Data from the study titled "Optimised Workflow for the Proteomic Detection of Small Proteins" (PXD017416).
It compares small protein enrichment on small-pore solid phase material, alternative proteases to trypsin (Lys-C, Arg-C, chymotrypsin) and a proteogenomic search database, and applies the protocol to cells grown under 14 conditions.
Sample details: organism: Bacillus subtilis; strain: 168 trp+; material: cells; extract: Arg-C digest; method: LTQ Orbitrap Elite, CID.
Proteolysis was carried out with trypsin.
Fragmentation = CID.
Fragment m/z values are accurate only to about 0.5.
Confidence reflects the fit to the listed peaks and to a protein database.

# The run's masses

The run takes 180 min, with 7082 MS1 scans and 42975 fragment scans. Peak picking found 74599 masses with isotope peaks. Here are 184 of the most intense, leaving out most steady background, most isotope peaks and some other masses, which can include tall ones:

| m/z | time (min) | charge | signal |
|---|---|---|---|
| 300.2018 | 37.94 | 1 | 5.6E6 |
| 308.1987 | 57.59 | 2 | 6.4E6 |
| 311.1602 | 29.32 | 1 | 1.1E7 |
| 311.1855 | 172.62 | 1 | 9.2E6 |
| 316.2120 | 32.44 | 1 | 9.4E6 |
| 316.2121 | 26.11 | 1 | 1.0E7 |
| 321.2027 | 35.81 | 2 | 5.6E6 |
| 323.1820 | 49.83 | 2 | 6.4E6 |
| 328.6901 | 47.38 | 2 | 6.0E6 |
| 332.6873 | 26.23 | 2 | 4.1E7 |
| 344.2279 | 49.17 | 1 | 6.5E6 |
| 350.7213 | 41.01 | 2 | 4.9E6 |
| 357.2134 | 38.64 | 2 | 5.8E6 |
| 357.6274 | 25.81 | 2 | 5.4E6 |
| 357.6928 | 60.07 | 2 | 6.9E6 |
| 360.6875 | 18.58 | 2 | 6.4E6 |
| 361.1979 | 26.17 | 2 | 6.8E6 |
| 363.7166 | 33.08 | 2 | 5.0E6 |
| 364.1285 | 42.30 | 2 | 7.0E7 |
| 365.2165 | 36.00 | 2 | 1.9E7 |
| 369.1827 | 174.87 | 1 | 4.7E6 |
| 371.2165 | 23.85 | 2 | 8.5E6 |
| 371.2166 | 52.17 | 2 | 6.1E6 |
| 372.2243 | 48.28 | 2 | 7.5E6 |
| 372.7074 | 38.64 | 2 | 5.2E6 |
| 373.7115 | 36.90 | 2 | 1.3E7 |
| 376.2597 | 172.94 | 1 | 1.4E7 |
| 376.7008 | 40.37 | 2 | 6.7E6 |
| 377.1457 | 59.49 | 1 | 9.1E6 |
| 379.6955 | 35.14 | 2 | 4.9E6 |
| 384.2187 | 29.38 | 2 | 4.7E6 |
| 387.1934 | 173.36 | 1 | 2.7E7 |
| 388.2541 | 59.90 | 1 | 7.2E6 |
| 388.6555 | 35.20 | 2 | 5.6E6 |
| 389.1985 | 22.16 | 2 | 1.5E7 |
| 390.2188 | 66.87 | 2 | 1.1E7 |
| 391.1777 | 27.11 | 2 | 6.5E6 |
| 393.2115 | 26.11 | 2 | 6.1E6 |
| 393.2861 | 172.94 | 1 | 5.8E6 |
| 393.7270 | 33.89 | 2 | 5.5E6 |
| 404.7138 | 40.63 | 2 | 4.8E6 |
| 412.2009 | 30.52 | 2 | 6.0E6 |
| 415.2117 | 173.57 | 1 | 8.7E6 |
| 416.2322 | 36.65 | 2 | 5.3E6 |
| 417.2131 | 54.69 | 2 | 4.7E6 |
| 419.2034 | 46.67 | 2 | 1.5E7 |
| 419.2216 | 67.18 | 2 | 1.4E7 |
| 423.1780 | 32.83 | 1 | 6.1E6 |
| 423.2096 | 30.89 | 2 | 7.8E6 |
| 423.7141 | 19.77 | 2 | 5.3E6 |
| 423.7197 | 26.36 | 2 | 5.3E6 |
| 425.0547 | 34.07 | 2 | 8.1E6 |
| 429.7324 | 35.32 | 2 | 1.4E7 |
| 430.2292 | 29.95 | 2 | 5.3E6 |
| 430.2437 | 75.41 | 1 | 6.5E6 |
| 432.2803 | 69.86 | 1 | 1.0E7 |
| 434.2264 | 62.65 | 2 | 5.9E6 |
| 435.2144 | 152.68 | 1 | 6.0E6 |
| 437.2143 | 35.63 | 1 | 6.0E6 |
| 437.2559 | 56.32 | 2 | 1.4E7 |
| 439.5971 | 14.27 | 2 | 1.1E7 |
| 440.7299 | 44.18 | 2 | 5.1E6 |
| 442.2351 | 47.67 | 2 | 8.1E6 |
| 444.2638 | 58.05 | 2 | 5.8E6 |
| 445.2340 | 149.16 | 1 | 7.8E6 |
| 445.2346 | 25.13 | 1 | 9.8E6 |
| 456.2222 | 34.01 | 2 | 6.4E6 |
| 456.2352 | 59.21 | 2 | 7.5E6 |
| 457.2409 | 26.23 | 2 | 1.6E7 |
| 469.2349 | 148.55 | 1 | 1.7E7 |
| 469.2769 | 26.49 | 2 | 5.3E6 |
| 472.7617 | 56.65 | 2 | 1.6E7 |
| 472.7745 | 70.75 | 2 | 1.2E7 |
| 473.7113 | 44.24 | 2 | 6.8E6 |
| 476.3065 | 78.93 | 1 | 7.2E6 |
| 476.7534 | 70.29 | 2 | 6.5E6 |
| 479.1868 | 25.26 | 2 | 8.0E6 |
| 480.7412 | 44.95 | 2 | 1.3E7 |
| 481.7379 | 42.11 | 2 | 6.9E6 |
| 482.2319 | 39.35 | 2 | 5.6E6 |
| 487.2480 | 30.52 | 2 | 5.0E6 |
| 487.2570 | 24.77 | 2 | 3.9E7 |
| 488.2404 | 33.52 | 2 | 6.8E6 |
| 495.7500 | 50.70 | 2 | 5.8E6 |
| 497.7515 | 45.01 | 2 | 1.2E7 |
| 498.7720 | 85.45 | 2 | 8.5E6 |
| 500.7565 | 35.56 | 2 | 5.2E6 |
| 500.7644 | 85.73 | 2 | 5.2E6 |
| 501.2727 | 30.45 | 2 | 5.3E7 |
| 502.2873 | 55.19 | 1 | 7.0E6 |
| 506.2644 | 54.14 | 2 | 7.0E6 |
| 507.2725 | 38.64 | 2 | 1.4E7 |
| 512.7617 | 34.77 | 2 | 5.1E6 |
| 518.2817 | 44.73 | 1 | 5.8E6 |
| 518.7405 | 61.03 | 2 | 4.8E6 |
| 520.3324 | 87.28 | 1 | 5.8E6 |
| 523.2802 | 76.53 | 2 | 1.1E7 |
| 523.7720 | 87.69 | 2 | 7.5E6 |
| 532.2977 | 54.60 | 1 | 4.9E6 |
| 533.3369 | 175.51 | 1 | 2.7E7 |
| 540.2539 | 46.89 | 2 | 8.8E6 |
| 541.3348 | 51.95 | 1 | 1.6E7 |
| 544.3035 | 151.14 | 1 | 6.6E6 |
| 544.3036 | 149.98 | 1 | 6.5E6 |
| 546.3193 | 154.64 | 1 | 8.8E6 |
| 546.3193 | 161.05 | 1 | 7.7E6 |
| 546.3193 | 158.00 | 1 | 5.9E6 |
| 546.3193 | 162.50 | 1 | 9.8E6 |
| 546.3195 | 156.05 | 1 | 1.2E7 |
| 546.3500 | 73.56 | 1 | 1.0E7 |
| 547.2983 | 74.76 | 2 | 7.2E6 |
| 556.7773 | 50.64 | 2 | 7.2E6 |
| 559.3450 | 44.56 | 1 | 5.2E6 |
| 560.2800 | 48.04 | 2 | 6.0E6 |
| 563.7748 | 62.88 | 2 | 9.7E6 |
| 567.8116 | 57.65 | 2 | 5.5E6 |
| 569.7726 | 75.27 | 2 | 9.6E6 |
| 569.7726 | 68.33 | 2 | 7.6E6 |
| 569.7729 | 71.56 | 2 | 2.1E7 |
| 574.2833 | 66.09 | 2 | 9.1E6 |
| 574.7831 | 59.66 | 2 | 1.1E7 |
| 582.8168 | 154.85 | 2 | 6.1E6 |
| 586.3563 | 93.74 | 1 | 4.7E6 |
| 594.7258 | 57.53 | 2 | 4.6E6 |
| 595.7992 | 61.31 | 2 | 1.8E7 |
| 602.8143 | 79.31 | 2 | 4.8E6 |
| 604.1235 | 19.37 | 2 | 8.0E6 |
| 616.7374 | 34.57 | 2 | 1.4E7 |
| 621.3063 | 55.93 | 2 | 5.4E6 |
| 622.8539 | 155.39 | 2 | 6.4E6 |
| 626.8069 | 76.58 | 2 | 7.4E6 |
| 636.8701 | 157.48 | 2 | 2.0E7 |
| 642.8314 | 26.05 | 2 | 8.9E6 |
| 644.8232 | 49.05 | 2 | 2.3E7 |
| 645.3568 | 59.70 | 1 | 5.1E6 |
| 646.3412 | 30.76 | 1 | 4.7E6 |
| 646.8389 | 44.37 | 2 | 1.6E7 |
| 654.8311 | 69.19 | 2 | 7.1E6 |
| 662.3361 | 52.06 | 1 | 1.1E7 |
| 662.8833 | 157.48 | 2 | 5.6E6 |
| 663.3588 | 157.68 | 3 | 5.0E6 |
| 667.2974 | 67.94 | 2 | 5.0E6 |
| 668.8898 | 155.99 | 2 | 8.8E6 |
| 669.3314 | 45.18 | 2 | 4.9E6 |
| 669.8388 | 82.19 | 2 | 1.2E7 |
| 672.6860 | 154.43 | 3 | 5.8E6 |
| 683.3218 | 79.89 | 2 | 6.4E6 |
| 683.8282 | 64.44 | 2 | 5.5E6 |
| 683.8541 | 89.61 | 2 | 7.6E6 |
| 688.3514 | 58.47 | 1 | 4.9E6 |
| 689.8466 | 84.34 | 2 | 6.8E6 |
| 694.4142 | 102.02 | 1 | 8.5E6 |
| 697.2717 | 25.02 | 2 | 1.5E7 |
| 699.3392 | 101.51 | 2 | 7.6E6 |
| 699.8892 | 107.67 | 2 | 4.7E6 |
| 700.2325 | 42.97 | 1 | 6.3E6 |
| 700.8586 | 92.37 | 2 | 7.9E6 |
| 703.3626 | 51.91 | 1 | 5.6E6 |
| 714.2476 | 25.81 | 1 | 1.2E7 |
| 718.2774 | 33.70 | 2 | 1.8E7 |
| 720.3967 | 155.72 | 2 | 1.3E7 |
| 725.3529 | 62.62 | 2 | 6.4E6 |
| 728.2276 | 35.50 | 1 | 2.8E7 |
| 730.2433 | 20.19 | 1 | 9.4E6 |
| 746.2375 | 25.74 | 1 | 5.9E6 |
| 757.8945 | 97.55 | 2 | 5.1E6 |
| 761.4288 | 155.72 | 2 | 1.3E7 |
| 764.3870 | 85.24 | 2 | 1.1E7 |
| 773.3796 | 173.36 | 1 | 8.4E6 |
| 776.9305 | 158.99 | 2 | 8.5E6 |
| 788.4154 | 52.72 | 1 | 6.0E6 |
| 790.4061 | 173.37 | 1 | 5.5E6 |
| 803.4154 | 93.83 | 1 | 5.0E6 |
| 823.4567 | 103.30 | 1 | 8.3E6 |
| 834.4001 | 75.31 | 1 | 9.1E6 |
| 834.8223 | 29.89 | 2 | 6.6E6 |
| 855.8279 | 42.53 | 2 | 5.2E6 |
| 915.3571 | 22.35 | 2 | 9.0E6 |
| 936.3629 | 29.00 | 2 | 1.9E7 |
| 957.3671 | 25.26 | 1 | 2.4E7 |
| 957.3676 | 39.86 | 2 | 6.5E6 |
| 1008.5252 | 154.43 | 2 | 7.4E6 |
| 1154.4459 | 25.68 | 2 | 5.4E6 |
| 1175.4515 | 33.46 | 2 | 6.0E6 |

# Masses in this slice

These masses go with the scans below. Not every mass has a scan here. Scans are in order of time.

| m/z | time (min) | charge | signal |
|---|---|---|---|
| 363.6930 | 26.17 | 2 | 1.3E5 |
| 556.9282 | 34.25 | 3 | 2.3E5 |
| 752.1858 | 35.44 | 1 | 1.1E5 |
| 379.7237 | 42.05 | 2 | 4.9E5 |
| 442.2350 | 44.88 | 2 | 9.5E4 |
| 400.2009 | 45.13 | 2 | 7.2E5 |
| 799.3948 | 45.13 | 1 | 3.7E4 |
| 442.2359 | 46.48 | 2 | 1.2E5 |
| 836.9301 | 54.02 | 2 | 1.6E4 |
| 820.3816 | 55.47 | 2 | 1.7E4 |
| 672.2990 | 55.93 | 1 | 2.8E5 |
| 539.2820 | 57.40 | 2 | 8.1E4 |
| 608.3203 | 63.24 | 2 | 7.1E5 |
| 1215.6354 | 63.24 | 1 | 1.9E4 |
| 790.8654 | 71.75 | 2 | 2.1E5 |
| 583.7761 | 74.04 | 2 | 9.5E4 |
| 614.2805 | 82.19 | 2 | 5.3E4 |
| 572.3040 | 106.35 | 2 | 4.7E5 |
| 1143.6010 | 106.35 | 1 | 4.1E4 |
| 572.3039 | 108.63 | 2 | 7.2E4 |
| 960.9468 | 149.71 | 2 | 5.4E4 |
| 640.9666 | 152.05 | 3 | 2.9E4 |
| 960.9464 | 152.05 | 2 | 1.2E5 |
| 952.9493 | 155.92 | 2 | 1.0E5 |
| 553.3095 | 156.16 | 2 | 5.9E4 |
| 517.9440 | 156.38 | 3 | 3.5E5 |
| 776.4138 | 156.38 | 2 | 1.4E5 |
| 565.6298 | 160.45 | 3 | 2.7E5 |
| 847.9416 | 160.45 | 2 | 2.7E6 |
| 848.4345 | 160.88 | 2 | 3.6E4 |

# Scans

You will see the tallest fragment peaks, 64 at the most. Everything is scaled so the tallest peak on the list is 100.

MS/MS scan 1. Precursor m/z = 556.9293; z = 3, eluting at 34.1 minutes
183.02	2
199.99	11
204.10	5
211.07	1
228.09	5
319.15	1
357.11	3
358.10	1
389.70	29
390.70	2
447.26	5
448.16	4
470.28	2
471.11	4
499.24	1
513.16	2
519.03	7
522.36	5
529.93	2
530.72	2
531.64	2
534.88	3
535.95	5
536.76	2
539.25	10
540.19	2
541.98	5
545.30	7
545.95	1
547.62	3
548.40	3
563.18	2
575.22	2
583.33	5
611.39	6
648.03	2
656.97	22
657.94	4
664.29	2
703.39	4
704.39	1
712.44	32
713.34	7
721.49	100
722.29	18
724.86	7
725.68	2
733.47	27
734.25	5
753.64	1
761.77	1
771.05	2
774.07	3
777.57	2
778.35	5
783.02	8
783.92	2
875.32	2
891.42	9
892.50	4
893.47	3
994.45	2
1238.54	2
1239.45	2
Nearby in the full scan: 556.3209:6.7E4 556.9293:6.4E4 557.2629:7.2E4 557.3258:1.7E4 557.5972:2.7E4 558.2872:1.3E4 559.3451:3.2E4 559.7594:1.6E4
Best candidate: NIEFSGKDSKDEDGK, probability 99%
Peak annotations: a2 (199.99); y2 (204.10); b2 (228.09); b3 (357.11); y7^2 (389.70); y8^2 (447.26); y14^3 (519.03); y11^2 (583.33); b11^2 (611.39); y12^2 (656.97); y13-H2O^2 (712.44); y13^2 (721.49); b13^2 (733.47); y7 (778.35); b8 (891.42); b8 isotope (892.50)

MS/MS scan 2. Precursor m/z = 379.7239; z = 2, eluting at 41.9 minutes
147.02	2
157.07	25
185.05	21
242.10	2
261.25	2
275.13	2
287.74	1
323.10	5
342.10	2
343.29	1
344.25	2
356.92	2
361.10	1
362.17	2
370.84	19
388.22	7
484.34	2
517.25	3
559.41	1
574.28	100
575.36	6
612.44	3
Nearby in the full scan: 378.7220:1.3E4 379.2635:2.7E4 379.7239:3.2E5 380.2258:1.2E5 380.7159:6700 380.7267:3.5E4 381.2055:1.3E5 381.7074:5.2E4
Best candidate: AIGEIKAG, probability 99%
Peak annotations: y2 (147.02); a2 (157.07); b2 (185.05); y3 (275.13); prec-H2O^2 (370.84); y4 (388.22); y5 (517.25); y6 (574.28); y6 isotope (575.36); b6 (612.44)

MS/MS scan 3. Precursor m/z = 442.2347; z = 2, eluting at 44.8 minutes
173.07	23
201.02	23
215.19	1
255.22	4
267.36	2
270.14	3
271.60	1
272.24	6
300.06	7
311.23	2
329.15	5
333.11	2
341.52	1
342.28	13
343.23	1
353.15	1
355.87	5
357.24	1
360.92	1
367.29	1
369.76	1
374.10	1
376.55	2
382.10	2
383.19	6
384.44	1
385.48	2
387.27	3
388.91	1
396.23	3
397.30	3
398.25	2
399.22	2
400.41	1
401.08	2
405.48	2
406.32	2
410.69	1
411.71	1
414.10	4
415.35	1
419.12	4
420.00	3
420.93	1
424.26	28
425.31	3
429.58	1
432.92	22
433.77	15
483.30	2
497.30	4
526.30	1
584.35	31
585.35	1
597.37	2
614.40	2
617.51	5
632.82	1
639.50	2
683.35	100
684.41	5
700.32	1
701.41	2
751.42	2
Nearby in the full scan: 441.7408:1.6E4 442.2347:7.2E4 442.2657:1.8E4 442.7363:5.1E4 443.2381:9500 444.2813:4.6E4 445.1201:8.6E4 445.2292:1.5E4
Best candidate: SIVSNIHN, probability 99%
Peak annotations: a2 (173.07); b2 (201.02); y2 (270.14); a3 (272.24); b3 (300.06); y6^2 (342.28); y3 (383.19); b4 (387.27); prec-H2O^2 (432.92); b5-H2O (483.30); y4 (497.30); y5 (584.35); y5 isotope (585.35); y6 (683.35); y6 isotope (684.41); b7 (751.42)

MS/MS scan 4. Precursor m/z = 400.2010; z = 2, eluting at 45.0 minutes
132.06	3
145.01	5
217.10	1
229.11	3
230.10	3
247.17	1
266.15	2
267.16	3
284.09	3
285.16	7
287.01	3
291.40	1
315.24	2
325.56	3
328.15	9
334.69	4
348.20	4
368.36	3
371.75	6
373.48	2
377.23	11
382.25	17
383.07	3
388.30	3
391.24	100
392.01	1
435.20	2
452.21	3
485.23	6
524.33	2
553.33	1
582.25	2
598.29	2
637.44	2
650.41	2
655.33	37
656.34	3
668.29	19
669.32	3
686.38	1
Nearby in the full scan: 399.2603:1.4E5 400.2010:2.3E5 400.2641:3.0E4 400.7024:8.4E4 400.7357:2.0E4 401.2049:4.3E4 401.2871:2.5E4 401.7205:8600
Best candidate: GSGIHTDL, probability 99%
Peak annotations: y1 (132.06); b2 (145.01); y2-H2O (229.11); y2-NH3 (230.10); y2 (247.17); b4 (315.24); y6^2 (328.15); y3 (348.20); y7^2 (371.75); prec-H2O^2 (391.24); b5 (452.21); y4 (485.23); y5 (598.29); b7-H2O (650.41); y6 (655.33); y6 isotope (656.34); b7 (668.29); b7 isotope (669.32)

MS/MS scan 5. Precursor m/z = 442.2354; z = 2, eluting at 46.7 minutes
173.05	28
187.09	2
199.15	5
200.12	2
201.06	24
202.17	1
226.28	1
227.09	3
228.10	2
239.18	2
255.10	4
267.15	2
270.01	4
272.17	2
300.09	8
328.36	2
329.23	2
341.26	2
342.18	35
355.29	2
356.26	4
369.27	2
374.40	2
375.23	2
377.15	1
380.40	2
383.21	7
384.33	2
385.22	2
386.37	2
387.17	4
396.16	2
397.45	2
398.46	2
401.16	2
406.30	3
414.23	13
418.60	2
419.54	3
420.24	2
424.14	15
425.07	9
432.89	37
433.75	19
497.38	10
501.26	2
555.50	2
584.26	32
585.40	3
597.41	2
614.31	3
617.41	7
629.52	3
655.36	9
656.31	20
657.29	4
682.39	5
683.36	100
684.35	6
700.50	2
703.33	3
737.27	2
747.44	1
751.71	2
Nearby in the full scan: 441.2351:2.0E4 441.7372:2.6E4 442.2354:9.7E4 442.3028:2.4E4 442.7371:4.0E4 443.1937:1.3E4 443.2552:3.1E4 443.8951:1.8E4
Same precursor as scan 3, but 2 min later. Recurring here: scan 3's b3, b4, y2, y3, y4, y5, y6 and y6^2.
Best candidate: SIVSNIHN, probability 99%
Peak annotations: a2 (173.05); b2 (201.06); y2 (270.01); b3 (300.09); y6^2 (342.18); y3 (383.21); y3 isotope (384.33); b4 (387.17); prec-H2O^2 (432.89); y4 (497.38); y5 (584.26); y5 isotope (585.40); b6 (614.31); y6 (683.36); y6 isotope (684.35)

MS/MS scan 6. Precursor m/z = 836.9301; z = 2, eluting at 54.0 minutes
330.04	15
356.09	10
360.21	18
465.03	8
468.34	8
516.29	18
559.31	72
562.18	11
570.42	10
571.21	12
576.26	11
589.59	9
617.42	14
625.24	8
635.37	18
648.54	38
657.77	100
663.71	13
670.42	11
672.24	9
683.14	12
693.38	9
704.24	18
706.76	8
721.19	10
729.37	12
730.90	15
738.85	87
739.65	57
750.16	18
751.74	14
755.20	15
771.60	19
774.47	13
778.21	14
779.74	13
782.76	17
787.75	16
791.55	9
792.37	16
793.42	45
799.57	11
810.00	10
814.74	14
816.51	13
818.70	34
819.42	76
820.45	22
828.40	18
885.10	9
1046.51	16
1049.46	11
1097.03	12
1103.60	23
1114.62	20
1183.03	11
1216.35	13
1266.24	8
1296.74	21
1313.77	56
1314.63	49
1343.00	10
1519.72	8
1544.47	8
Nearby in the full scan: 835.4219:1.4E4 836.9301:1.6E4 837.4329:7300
Best candidate: PVYPIGTEKEPNNSK, probability 99%
Peak annotations: b3 (360.21); y5 (559.31); b5 (570.42); y12-H2O^2 (648.54); y12^2 (657.77); y13^2 (738.85); y7 (816.51); y9 (1046.51); y10 (1103.60); b10 (1114.62); y12 (1313.77); y12 isotope (1314.63)

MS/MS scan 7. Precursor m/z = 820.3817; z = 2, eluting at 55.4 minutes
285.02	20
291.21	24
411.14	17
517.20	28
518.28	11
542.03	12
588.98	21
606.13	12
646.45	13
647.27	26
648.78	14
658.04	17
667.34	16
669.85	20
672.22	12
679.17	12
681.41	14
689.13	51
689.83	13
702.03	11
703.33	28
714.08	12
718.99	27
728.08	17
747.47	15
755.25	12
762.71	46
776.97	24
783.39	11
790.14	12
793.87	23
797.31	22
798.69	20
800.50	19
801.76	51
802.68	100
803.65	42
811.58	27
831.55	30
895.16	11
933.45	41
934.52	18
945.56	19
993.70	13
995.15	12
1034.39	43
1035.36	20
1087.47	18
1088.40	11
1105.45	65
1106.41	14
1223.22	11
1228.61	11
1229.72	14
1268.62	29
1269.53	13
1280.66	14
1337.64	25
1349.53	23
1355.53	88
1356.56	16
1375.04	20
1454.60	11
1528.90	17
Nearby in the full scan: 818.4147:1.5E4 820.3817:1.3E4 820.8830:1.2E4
Best candidate: NAVSYATDDGQNLSGK, probability 99%
Peak annotations: b3 (285.02); y3 (291.21); b5-H2O (517.20); y5 (518.28); b6 (606.13); y6 (646.45); b7-H2O (689.13); y7 (703.33); y14^2 (728.08); prec-H2O^2 (811.58); y9 (933.45); y9 isotope (934.52); y10 (1034.39); y10 isotope (1035.36); y11-H2O (1087.47); y11 (1105.45); y11 isotope (1106.41); y12 (1268.62); y12 isotope (1269.53); b13 (1349.53); y13 (1355.53); y13 isotope (1356.56); y14 (1454.60)

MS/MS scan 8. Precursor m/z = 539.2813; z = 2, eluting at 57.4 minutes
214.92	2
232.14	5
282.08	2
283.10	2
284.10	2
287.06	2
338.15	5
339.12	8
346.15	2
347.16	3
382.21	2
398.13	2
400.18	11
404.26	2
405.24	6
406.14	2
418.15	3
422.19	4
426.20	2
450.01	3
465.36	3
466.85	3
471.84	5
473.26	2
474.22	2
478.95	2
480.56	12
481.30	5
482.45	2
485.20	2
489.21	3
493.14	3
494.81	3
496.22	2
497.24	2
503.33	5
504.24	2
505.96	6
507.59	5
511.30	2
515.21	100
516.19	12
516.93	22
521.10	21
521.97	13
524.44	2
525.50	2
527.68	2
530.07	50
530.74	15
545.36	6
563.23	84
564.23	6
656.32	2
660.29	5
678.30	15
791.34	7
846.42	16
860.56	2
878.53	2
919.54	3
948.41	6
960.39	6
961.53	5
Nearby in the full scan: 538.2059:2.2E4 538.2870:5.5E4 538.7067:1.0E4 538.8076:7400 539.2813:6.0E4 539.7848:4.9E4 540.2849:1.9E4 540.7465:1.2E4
Best candidate: GTKIYPGENV, probability 99%
Peak annotations: y2 (232.14); b3 (287.06); b4-H2O (382.21); b4 (400.18); y4 (418.15); b9^2 (480.56); y5 (515.21); y5 isotope (516.19); prec-H2O^2 (530.07); b5 (563.23); b5 isotope (564.23); y6 (678.30); y7 (791.34); b8 (846.42); y8 (919.54); b9 (960.39); b9 isotope (961.53)

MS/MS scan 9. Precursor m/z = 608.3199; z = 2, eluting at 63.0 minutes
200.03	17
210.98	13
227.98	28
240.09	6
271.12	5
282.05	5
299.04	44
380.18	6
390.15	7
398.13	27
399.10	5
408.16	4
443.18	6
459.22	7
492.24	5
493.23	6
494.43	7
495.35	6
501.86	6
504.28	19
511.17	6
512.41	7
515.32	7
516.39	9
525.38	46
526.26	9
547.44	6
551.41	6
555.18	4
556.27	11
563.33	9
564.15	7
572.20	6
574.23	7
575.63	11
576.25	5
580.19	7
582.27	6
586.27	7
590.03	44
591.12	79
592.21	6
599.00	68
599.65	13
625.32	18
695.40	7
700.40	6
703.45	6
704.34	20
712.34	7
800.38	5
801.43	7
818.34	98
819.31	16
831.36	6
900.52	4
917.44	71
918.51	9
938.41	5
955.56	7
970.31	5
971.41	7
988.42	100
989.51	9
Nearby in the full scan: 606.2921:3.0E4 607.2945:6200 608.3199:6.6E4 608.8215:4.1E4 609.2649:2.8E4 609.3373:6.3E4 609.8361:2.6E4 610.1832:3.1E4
Best candidate: NLAVNLSNENK, probability 99%
Peak annotations: a2 (200.03); b2-NH3 (210.98); b2 (227.98); a3 (271.12); b3-NH3 (282.05); b3 (299.04); b4-H2O (380.18); y3 (390.15); b4 (398.13); b4 isotope (399.10); y8^2 (459.22); y4 (504.28); y5-NH3 (574.23); y5 (591.12); y5 isotope (592.21); prec-H2O^2 (599.00); b6 (625.32); b7-NH3 (695.40); y6 (704.34); b7 (712.34); y7-H2O (800.38); y7 (818.34); y7 isotope (819.31); y8 (917.44); y8 isotope (918.51); b9-NH3 (938.41); b9 (955.56); y9-NH3 (971.41); y9 (988.42); y9 isotope (989.51)

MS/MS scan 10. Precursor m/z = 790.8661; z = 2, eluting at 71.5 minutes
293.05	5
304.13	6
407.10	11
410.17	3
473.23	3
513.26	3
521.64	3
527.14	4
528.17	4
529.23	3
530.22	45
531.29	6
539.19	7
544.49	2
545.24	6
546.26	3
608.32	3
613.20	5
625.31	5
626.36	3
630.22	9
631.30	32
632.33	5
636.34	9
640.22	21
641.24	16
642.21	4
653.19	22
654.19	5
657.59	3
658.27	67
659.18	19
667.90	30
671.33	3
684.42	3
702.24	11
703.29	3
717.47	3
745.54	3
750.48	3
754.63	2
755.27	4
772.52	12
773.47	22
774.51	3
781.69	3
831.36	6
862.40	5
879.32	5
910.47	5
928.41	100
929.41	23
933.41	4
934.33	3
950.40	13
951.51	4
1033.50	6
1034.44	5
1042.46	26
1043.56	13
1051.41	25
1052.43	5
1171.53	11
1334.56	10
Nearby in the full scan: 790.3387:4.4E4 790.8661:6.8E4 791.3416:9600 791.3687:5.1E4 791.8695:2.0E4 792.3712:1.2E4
Best candidate: FVYENPEATPEER, probability 99%
Peak annotations: y2 (304.13); y7-H2O^2 (407.10); b3 (410.17); y4 (530.22); y4 isotope (531.29); b4 (539.19); y5-H2O (613.20); a5 (625.31); y5 (631.30); y5 isotope (632.33); b5-NH3 (636.34); b5 (653.19); b5 isotope (654.19); y11^2 (667.90); y6 (702.24); y6 isotope (703.29); y12^2 (717.47); y7 (831.36); b7-NH3 (862.40); b7 (879.32); y8-H2O (910.47); y8 (928.41); y8 isotope (929.41); b8-NH3 (933.41); b8-NH3 isotope (934.33); b8 (950.40); b8 isotope (951.51); b9-H2O (1033.50); y9 (1042.46); y9 isotope (1043.56); b9 (1051.41); b9 isotope (1052.43); y10 (1171.53); y11 (1334.56)

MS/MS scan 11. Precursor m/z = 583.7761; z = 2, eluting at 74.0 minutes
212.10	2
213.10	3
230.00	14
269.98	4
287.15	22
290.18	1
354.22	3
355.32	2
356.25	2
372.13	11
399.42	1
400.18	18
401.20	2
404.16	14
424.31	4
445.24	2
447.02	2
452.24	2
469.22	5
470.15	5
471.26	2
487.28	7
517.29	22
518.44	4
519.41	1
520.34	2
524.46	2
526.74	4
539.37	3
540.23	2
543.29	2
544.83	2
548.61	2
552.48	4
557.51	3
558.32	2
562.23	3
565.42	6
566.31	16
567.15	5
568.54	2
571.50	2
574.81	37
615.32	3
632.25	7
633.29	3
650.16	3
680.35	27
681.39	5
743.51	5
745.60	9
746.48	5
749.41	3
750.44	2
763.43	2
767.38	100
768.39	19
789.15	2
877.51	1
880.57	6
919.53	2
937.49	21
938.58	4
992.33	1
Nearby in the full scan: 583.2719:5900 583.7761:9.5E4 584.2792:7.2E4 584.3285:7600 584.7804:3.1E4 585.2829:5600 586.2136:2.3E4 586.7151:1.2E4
Best candidate: NDGLSYLNDR, probability 99%
Peak annotations: b2-H2O (212.10); b2-NH3 (213.10); b2 (230.00); b3 (287.15); y2 (290.18); a4 (372.13); b4 (400.18); b4 isotope (401.20); y3 (404.16); b5 (487.28); y4 (517.29); y4 isotope (518.44); y9^2 (526.74); prec-H2O^2 (574.81); b6-H2O (632.25); b6 (650.16); y5 (680.35); y5 isotope (681.39); y6-H2O (749.41); b7 (763.43); y6 (767.38); y6 isotope (768.39); y7 (880.57); y8 (937.49); y8 isotope (938.58)

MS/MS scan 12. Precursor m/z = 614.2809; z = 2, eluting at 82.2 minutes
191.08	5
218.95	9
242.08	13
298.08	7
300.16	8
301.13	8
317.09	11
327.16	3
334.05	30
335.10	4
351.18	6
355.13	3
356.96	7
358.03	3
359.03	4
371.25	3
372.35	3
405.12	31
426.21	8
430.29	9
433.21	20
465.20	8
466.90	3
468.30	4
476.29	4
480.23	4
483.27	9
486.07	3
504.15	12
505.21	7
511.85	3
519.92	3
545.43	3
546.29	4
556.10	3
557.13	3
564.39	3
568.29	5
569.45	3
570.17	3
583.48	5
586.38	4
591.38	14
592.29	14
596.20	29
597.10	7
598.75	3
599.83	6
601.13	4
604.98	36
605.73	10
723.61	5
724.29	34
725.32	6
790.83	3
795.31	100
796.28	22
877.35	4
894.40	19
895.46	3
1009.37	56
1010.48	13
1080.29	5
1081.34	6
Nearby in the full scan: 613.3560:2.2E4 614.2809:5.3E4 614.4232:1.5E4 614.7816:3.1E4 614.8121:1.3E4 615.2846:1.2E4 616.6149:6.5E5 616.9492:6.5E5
Best candidate: FADVADEEGFK, probability 99%
Peak annotations: a2 (191.08); b2 (218.95); b3-NH3 (317.09); b3 (334.05); y3 (351.18); a4 (405.12); b4 (433.21); y4 (480.23); b5 (504.15); b6-H2O (601.13); prec-H2O^2 (604.98); y6 (724.29); y6 isotope (725.32); y7 (795.31); y7 isotope (796.28); y8 (894.40); y8 isotope (895.46); y9 (1009.37); y9 isotope (1010.48); b10 (1081.34)

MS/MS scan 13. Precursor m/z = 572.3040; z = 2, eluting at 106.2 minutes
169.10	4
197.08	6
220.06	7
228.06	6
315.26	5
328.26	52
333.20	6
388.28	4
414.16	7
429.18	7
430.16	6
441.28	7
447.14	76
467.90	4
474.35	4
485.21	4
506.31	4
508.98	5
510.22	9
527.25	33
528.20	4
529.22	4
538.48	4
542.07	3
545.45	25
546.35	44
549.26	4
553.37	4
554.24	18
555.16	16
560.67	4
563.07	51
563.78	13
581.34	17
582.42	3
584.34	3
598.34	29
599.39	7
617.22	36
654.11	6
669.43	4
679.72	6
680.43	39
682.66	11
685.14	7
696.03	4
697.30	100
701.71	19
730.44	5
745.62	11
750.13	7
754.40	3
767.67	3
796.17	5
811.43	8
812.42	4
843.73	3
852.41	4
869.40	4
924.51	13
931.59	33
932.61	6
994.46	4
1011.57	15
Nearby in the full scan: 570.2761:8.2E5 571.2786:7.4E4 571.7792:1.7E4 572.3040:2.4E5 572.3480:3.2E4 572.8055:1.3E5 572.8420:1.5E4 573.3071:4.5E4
Best candidate: AIDNLAVNLSN, probability 99%
Peak annotations: y2 (220.06); y3 (333.20); b4 (414.16); y4-H2O (429.18); y4 (447.14); b5-NH3 (510.22); b5 (527.25); y5-NH3 (529.22); y5 (546.35); prec-H2O^2 (563.07); b6-NH3 (581.34); b6-NH3 isotope (582.42); b6 (598.34); y6 (617.22); b7 (697.30); y7 (730.44); b8 (811.43); b8 isotope (812.42); b9 (924.51); b10-NH3 (994.46); b10 (1011.57)

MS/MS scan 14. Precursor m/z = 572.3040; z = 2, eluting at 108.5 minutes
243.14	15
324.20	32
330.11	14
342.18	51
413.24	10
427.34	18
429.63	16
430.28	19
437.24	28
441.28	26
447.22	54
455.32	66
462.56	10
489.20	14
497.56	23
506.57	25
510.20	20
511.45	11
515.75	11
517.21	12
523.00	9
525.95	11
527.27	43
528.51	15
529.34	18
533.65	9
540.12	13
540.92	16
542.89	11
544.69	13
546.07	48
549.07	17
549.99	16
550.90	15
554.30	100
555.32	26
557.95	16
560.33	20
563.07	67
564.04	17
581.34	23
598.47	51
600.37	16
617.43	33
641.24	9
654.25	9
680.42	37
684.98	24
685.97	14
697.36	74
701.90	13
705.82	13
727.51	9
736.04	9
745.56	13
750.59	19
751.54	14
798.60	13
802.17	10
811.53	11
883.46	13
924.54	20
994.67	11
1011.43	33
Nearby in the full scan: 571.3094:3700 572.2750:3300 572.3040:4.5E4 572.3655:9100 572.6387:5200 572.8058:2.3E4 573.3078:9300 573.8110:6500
The same precursor as scan 13, but 2 min later. The peaks in common include that scan's b6, b7, b8, b9, b10, y4, y5 and y6.
Best candidate: AIDNLAVNLSN, probability 99%
Peak annotations: y4 (447.22); b5-NH3 (510.20); b5 (527.27); y5 (546.07); prec-H2O^2 (563.07); b6-NH3 (581.34); b6 (598.47); y6 (617.43); b7 (697.36); b8 (811.53); b9 (924.54); b10 (1011.43)

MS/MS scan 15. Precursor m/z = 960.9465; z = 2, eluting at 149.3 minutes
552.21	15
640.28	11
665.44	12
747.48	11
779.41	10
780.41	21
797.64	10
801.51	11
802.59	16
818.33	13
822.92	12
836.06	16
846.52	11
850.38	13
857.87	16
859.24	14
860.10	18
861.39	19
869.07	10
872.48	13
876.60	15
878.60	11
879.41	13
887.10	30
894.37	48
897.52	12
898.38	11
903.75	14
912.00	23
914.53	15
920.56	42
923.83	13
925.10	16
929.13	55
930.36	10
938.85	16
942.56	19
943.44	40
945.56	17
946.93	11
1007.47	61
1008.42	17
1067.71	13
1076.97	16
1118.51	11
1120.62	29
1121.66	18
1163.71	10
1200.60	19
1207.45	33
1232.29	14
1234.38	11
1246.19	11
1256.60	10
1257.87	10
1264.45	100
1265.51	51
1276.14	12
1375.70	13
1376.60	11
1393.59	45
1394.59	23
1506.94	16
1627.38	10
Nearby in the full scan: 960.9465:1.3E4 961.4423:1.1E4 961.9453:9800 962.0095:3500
Best candidate: ADNNLEGSLLNDIEEM[+15.9949]K, probability 99%
Peak annotations: y4 (552.21); b6-NH3 (640.28); y5 (665.44); y6 (780.41); b8 (801.51); y7 (894.37); b9 (914.53); y8 (1007.47); y8 isotope (1008.42); y9 (1120.62); y9 isotope (1121.66); y10 (1207.45); b12 (1256.60); y11 (1264.45); y11 isotope (1265.51); y12 (1393.59); y12 isotope (1394.59); y13 (1506.94)

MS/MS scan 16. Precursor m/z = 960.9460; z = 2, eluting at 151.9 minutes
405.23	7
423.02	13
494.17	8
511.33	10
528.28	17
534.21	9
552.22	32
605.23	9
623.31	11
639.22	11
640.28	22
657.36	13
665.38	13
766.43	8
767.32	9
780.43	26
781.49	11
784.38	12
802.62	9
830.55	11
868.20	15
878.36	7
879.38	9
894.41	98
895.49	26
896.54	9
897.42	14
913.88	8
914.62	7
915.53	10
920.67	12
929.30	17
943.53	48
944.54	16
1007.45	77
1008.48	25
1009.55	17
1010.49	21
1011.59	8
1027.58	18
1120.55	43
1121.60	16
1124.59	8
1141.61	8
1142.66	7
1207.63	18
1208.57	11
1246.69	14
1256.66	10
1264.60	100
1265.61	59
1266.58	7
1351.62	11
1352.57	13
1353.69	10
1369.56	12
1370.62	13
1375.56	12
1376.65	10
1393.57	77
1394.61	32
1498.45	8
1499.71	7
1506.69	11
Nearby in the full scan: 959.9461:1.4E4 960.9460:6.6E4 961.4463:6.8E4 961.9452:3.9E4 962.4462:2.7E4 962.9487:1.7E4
The same precursor as scan 15, but 3 min later. Recurring here: scan 15's y6, y7, y8, y9, y10, y11, y12 and y13.
Best candidate: ADNNLEGSLLNDIEEM[+15.9949]K, probability 99%
Peak annotations: y3-H2O (405.23); b5-NH3 (511.33); b5 (528.28); y4-H2O (534.21); y4 (552.22); b6-H2O (639.22); b6-NH3 (640.28); b6 (657.36); y5 (665.38); y6 (780.43); y6 isotope (781.49); b8-NH3 (784.38); y15^2 (868.20); y7 (894.41); y7 isotope (895.49); b9-NH3 (897.42); b9 (914.62); y8 (1007.45); y8 isotope (1008.48); b10-NH3 (1010.49); b10-NH3 isotope (1011.59); b10 (1027.58); y9 (1120.55); y9 isotope (1121.60); b11-NH3 (1124.59); b11 (1141.61); b11 isotope (1142.66); y10 (1207.63); y10 isotope (1208.57); b12 (1256.66); y11 (1264.60); y11 isotope (1265.61); b13-H2O (1351.62); b13-NH3 (1352.57); b13-NH3 isotope (1353.69); b13 (1369.56); y12 (1393.57); y12 isotope (1394.61); y13 (1506.69)

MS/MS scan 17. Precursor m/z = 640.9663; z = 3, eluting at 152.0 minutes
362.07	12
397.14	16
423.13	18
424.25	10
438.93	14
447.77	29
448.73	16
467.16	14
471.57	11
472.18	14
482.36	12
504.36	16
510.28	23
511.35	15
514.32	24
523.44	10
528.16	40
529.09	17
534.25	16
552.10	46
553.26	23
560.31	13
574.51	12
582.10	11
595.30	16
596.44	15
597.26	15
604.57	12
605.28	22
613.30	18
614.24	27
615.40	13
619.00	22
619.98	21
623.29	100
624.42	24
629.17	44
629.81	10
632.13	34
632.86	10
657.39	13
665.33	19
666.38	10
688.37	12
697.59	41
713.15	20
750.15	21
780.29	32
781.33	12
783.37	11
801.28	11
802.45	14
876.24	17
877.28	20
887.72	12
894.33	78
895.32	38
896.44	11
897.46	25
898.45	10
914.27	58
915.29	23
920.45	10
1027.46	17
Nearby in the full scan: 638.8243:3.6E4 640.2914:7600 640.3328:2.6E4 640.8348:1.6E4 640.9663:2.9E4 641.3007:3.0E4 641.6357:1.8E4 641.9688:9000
Same neutral mass as scan 16, at another charge and at about the same time. The peaks in common include scan 16's b5, b9, b10, y4, y5, y6 and y7.
Best candidate: ADNNLEGSLLNDIEEM[+15.9949]K, probability 99%
Peak annotations: y3 (423.13); y8^2 (504.36); b10^2 (514.32); b5 (528.16); b5 isotope (529.09); y4 (552.10); b12^2 (629.17); y11^2 (632.86); y5 (665.33); y5 isotope (666.38); y12^2 (697.59); y6 (780.29); y6 isotope (781.33); b8 (801.28); y7-NH3 (877.28); y7 (894.33); y7 isotope (895.32); b9 (914.27); b9 isotope (915.29); b10 (1027.46)

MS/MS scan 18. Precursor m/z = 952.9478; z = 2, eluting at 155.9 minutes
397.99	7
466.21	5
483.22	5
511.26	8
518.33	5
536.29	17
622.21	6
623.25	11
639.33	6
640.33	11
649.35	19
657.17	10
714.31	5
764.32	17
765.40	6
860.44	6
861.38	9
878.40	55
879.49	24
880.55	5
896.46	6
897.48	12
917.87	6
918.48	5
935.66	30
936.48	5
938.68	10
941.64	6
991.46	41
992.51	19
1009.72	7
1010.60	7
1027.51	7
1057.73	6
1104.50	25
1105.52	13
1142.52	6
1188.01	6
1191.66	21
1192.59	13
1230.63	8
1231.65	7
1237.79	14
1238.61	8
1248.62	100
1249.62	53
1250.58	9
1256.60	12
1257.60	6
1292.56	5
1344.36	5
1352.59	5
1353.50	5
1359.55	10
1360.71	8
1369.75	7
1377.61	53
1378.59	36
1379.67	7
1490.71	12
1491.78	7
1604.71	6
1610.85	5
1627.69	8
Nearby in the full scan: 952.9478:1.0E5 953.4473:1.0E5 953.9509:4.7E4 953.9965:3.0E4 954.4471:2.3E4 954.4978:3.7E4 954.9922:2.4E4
Against scan 17, this peptide measures about 16.00 Da lighter. Shared peaks include that scan's b10. Shifted by that mass: that scan's y4 to 536.29, y5 to 649.35, y6 to 764.32, y7 to 878.40.
Best candidate: ADNNLEGSLLNDIEEMK, probability 99%
Peak annotations: b4-NH3 (397.99); b5-NH3 (511.26); y4-H2O (518.33); y4 (536.29); b6-H2O (639.33); b6-NH3 (640.33); y5 (649.35); b6 (657.17); b7 (714.31); y6 (764.32); y6 isotope (765.40); y7-NH3 (861.38); y7 (878.40); y7 isotope (879.49); b9-H2O (896.46); b9-NH3 (897.48); y8 (991.46); y8 isotope (992.51); b10-NH3 (1010.60); b10 (1027.51); y9 (1104.50); y9 isotope (1105.52); y10 (1191.66); y10 isotope (1192.59); y11-H2O (1230.63); y11 (1248.62); y11 isotope (1249.62); b12 (1256.60); b12 isotope (1257.60); b13-NH3 (1352.59); y12-H2O (1359.55); b13 (1369.75); y12 (1377.61); y12 isotope (1378.59); y13 (1490.71); y13 isotope (1491.78); y14 (1604.71); b15-NH3 (1610.85); b15 (1627.69)

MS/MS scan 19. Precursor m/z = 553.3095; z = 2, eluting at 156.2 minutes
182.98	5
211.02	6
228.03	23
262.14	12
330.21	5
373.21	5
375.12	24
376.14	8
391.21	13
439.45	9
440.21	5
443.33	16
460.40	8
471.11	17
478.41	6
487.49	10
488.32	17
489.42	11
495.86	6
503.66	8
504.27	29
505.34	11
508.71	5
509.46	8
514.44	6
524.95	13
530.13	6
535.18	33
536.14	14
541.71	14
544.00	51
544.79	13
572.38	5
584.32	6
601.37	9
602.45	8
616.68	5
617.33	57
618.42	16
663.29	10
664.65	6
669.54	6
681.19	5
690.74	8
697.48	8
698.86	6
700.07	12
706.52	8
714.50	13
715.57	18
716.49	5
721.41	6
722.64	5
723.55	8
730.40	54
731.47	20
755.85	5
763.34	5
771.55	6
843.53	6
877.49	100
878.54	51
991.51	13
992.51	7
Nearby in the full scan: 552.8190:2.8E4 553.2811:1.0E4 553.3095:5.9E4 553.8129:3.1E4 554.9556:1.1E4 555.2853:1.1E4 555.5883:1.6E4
Best candidate: INFIILEDK picked at isotope +1, probability 55%; else IN[+0.9840]FIILEDK, probability 10%; else another sequence or form, probability 35%
Either deamidation, or the instrument picked a heavier isotope.
Peak annotations for the first candidate: b2-NH3 (211.02); b2 (228.03); y2 (262.14); y3-H2O (373.21); b3 (375.12); b3 isotope (376.14); y3 (391.21); y7^2 (439.45); b4 (488.32); y4 (504.27); y4 isotope (505.34); prec-H2O^2 (544.00); b5-NH3 (584.32); b5 (601.37); y5 (617.33); y5 isotope (618.42); b6-NH3 (697.48); b6 (714.50); y6 (730.40); y6 isotope (731.47); b7 (843.53); y7 (877.49); y7 isotope (878.54); y8 (991.51); y8 isotope (992.51)

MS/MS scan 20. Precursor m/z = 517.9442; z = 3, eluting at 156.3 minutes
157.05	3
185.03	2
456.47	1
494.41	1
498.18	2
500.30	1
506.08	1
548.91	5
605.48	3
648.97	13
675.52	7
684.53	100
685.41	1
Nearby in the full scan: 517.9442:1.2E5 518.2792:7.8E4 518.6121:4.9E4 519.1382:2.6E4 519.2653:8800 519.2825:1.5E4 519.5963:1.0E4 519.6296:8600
Best candidate: AIASITLDHEFVVH, probability 90%
Peak annotations: a2 (157.05); b2 (185.03); y9^2 (548.91); y10^2 (605.48); y11^2 (648.97); y12-H2O^2 (675.52); y12^2 (684.53)

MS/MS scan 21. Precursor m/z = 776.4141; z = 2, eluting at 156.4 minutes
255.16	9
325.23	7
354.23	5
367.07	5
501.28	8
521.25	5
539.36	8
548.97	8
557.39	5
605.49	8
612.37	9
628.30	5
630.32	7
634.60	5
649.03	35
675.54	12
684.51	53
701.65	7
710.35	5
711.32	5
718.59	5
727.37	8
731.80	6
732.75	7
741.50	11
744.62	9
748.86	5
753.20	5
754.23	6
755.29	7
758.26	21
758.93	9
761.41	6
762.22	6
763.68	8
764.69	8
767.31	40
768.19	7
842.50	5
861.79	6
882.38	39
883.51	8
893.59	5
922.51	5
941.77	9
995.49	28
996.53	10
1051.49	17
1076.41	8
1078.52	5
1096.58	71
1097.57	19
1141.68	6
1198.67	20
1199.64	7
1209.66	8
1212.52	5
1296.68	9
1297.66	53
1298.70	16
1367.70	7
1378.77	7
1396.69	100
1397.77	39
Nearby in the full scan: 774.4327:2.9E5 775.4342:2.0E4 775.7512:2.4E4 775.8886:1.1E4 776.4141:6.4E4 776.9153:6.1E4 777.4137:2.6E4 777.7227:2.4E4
The same neutral mass as scan 20, in a different charge state and at about the same time. Shared peaks include scan 20's y9^2, y10^2, y11^2 and y12^2.
Best candidate: AIASITLDHEFVVH, probability 99%
Peak annotations: y2 (255.16); b4-H2O (325.23); y3 (354.23); y4 (501.28); b6-H2O (539.36); y9^2 (548.97); b6 (557.39); y10^2 (605.49); y5-H2O (612.37); y5 (630.32); y11^2 (649.03); y12-H2O^2 (675.54); y12^2 (684.51); y7 (882.38); y7 isotope (883.51); b9 (922.51); y8 (995.49); y8 isotope (996.53); b10 (1051.49); y9-H2O (1078.52); y9 (1096.58); y9 isotope (1097.57); b11 (1198.67); b11 isotope (1199.64); y10 (1209.66); y11 (1296.68); b12 (1297.66); b12 isotope (1298.70); y12 (1367.70); b13-H2O (1378.77); b13 (1396.69); b13 isotope (1397.77)

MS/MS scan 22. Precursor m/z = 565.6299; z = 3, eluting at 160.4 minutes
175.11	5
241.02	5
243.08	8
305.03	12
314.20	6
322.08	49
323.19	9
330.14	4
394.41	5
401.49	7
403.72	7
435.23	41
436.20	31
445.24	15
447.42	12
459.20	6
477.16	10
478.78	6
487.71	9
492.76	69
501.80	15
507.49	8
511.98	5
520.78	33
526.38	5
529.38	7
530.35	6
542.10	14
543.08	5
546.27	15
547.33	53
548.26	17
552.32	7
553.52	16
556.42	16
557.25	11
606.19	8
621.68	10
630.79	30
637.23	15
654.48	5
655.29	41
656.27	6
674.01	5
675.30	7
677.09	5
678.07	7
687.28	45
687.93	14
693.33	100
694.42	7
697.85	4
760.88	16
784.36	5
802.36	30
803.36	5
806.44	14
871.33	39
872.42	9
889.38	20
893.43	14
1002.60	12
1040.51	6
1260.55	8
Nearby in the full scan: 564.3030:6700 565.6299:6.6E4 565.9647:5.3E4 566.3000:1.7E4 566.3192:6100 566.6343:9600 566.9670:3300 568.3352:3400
Best candidate: TPQQSIFSLEELFR, probability 99%
Peak annotations: y1 (175.11); y2-NH3 (305.03); y2 (322.08); y6^2 (403.72); y3 (435.23); b8^2 (445.24); y7^2 (447.42); b9-H2O^2 (492.76); b9^2 (501.80); y8^2 (520.78); b5 (542.10); b5 isotope (543.08); y4-H2O (546.27); b11-H2O^2 (621.68); b11^2 (630.79); b6-H2O (637.23); b6 (655.29); b6 isotope (656.27); y5-H2O (675.30); b12^2 (687.28); y5 (693.33); y5 isotope (694.42); b13^2 (760.88); b7-H2O (784.36); b7 (802.36); b7 isotope (803.36); y6 (806.44); b8 (889.38); y7 (893.43); b9 (1002.60); y8 (1040.51); b11 (1260.55)

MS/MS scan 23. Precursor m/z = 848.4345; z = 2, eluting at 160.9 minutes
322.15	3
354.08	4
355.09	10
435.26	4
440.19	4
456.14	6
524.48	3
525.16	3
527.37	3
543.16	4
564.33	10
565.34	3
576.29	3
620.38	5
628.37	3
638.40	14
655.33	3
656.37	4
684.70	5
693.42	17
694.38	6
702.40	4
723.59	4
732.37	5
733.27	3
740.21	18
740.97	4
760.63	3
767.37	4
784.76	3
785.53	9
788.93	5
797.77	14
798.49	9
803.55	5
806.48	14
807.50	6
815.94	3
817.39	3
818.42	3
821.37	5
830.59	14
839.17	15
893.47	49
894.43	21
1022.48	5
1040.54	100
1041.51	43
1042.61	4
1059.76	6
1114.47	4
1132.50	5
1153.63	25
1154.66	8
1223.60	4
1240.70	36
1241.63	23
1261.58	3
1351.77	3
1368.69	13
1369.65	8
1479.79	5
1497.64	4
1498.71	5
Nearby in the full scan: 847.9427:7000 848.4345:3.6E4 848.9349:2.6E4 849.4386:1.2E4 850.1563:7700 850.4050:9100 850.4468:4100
Compared with scan 22, this peptide measures about 0.99 Da heavier. Shared peaks include that scan's y2, y3, y5, y6, y7 and y8.
Best candidate: TPQ[+0.9840]QSIFSLEELFR, probability 85%; else TPQQ[+0.9840]SIFSLEELFR, probability 15%
The peaks do not settle the modification site.
Peak annotations for the first candidate: y2 (322.15); y3 (435.26); b4 (456.14); b5-H2O (525.16); b5 (543.16); y4 (564.33); y4 isotope (565.34); a6 (628.37); b6-H2O (638.40); b6 (656.37); y5 (693.42); y5 isotope (694.38); b7-H2O (785.53); y13^2 (797.77); y6 (806.48); y6 isotope (807.50); prec-H2O^2 (839.17); y7 (893.47); y7 isotope (894.43); y8-H2O (1022.48); y8 (1040.54); y8 isotope (1041.51); b10-H2O (1114.47); b10 (1132.50); y9 (1153.63); y9 isotope (1154.66); y10-NH3 (1223.60); y10 (1240.70); y10 isotope (1241.63); b11 (1261.58); y11-NH3 (1351.77); y11 (1368.69); y11 isotope (1369.65); y12-H2O (1479.79)

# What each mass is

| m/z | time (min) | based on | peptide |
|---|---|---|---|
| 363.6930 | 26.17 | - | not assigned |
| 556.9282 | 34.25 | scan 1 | NIEFSGKDSKDEDGK |
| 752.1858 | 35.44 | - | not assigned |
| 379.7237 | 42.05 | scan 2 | AIGEIKAG |
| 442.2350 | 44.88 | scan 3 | SIVSNIHN |
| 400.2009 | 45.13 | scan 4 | GSGIHTDL |
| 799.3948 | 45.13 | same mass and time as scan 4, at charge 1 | GSGIHTDL |
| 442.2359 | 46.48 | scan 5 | SIVSNIHN |
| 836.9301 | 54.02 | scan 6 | PVYPIGTEKEPNNSK |
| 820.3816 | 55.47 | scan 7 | NAVSYATDDGQNLSGK |
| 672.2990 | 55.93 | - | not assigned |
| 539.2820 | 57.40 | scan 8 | GTKIYPGENV |
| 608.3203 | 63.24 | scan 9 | NLAVNLSNENK |
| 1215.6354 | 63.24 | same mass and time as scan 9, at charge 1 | NLAVNLSNENK |
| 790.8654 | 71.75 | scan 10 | FVYENPEATPEER |
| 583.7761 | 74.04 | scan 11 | NDGLSYLNDR |
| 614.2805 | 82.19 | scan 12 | FADVADEEGFK |
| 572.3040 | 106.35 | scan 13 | AIDNLAVNLSN |
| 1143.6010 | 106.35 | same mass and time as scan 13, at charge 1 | AIDNLAVNLSN |
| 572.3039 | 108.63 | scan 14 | AIDNLAVNLSN |
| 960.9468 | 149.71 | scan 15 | ADNNLEGSLLNDIEEM[+15.9949]K |
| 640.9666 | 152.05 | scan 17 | ADNNLEGSLLNDIEEM[+15.9949]K |
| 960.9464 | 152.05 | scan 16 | ADNNLEGSLLNDIEEM[+15.9949]K |
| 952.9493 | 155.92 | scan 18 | ADNNLEGSLLNDIEEMK |
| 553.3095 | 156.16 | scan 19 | INFIILEDK picked at isotope +1 (uncertain) |
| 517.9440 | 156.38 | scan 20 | AIASITLDHEFVVH |
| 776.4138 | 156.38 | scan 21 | AIASITLDHEFVVH |
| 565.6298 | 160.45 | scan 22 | TPQQSIFSLEELFR |
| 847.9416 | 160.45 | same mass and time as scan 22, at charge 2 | TPQQSIFSLEELFR |
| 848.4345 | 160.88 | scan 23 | TPQ[+0.9840]QSIFSLEELFR (site uncertain) |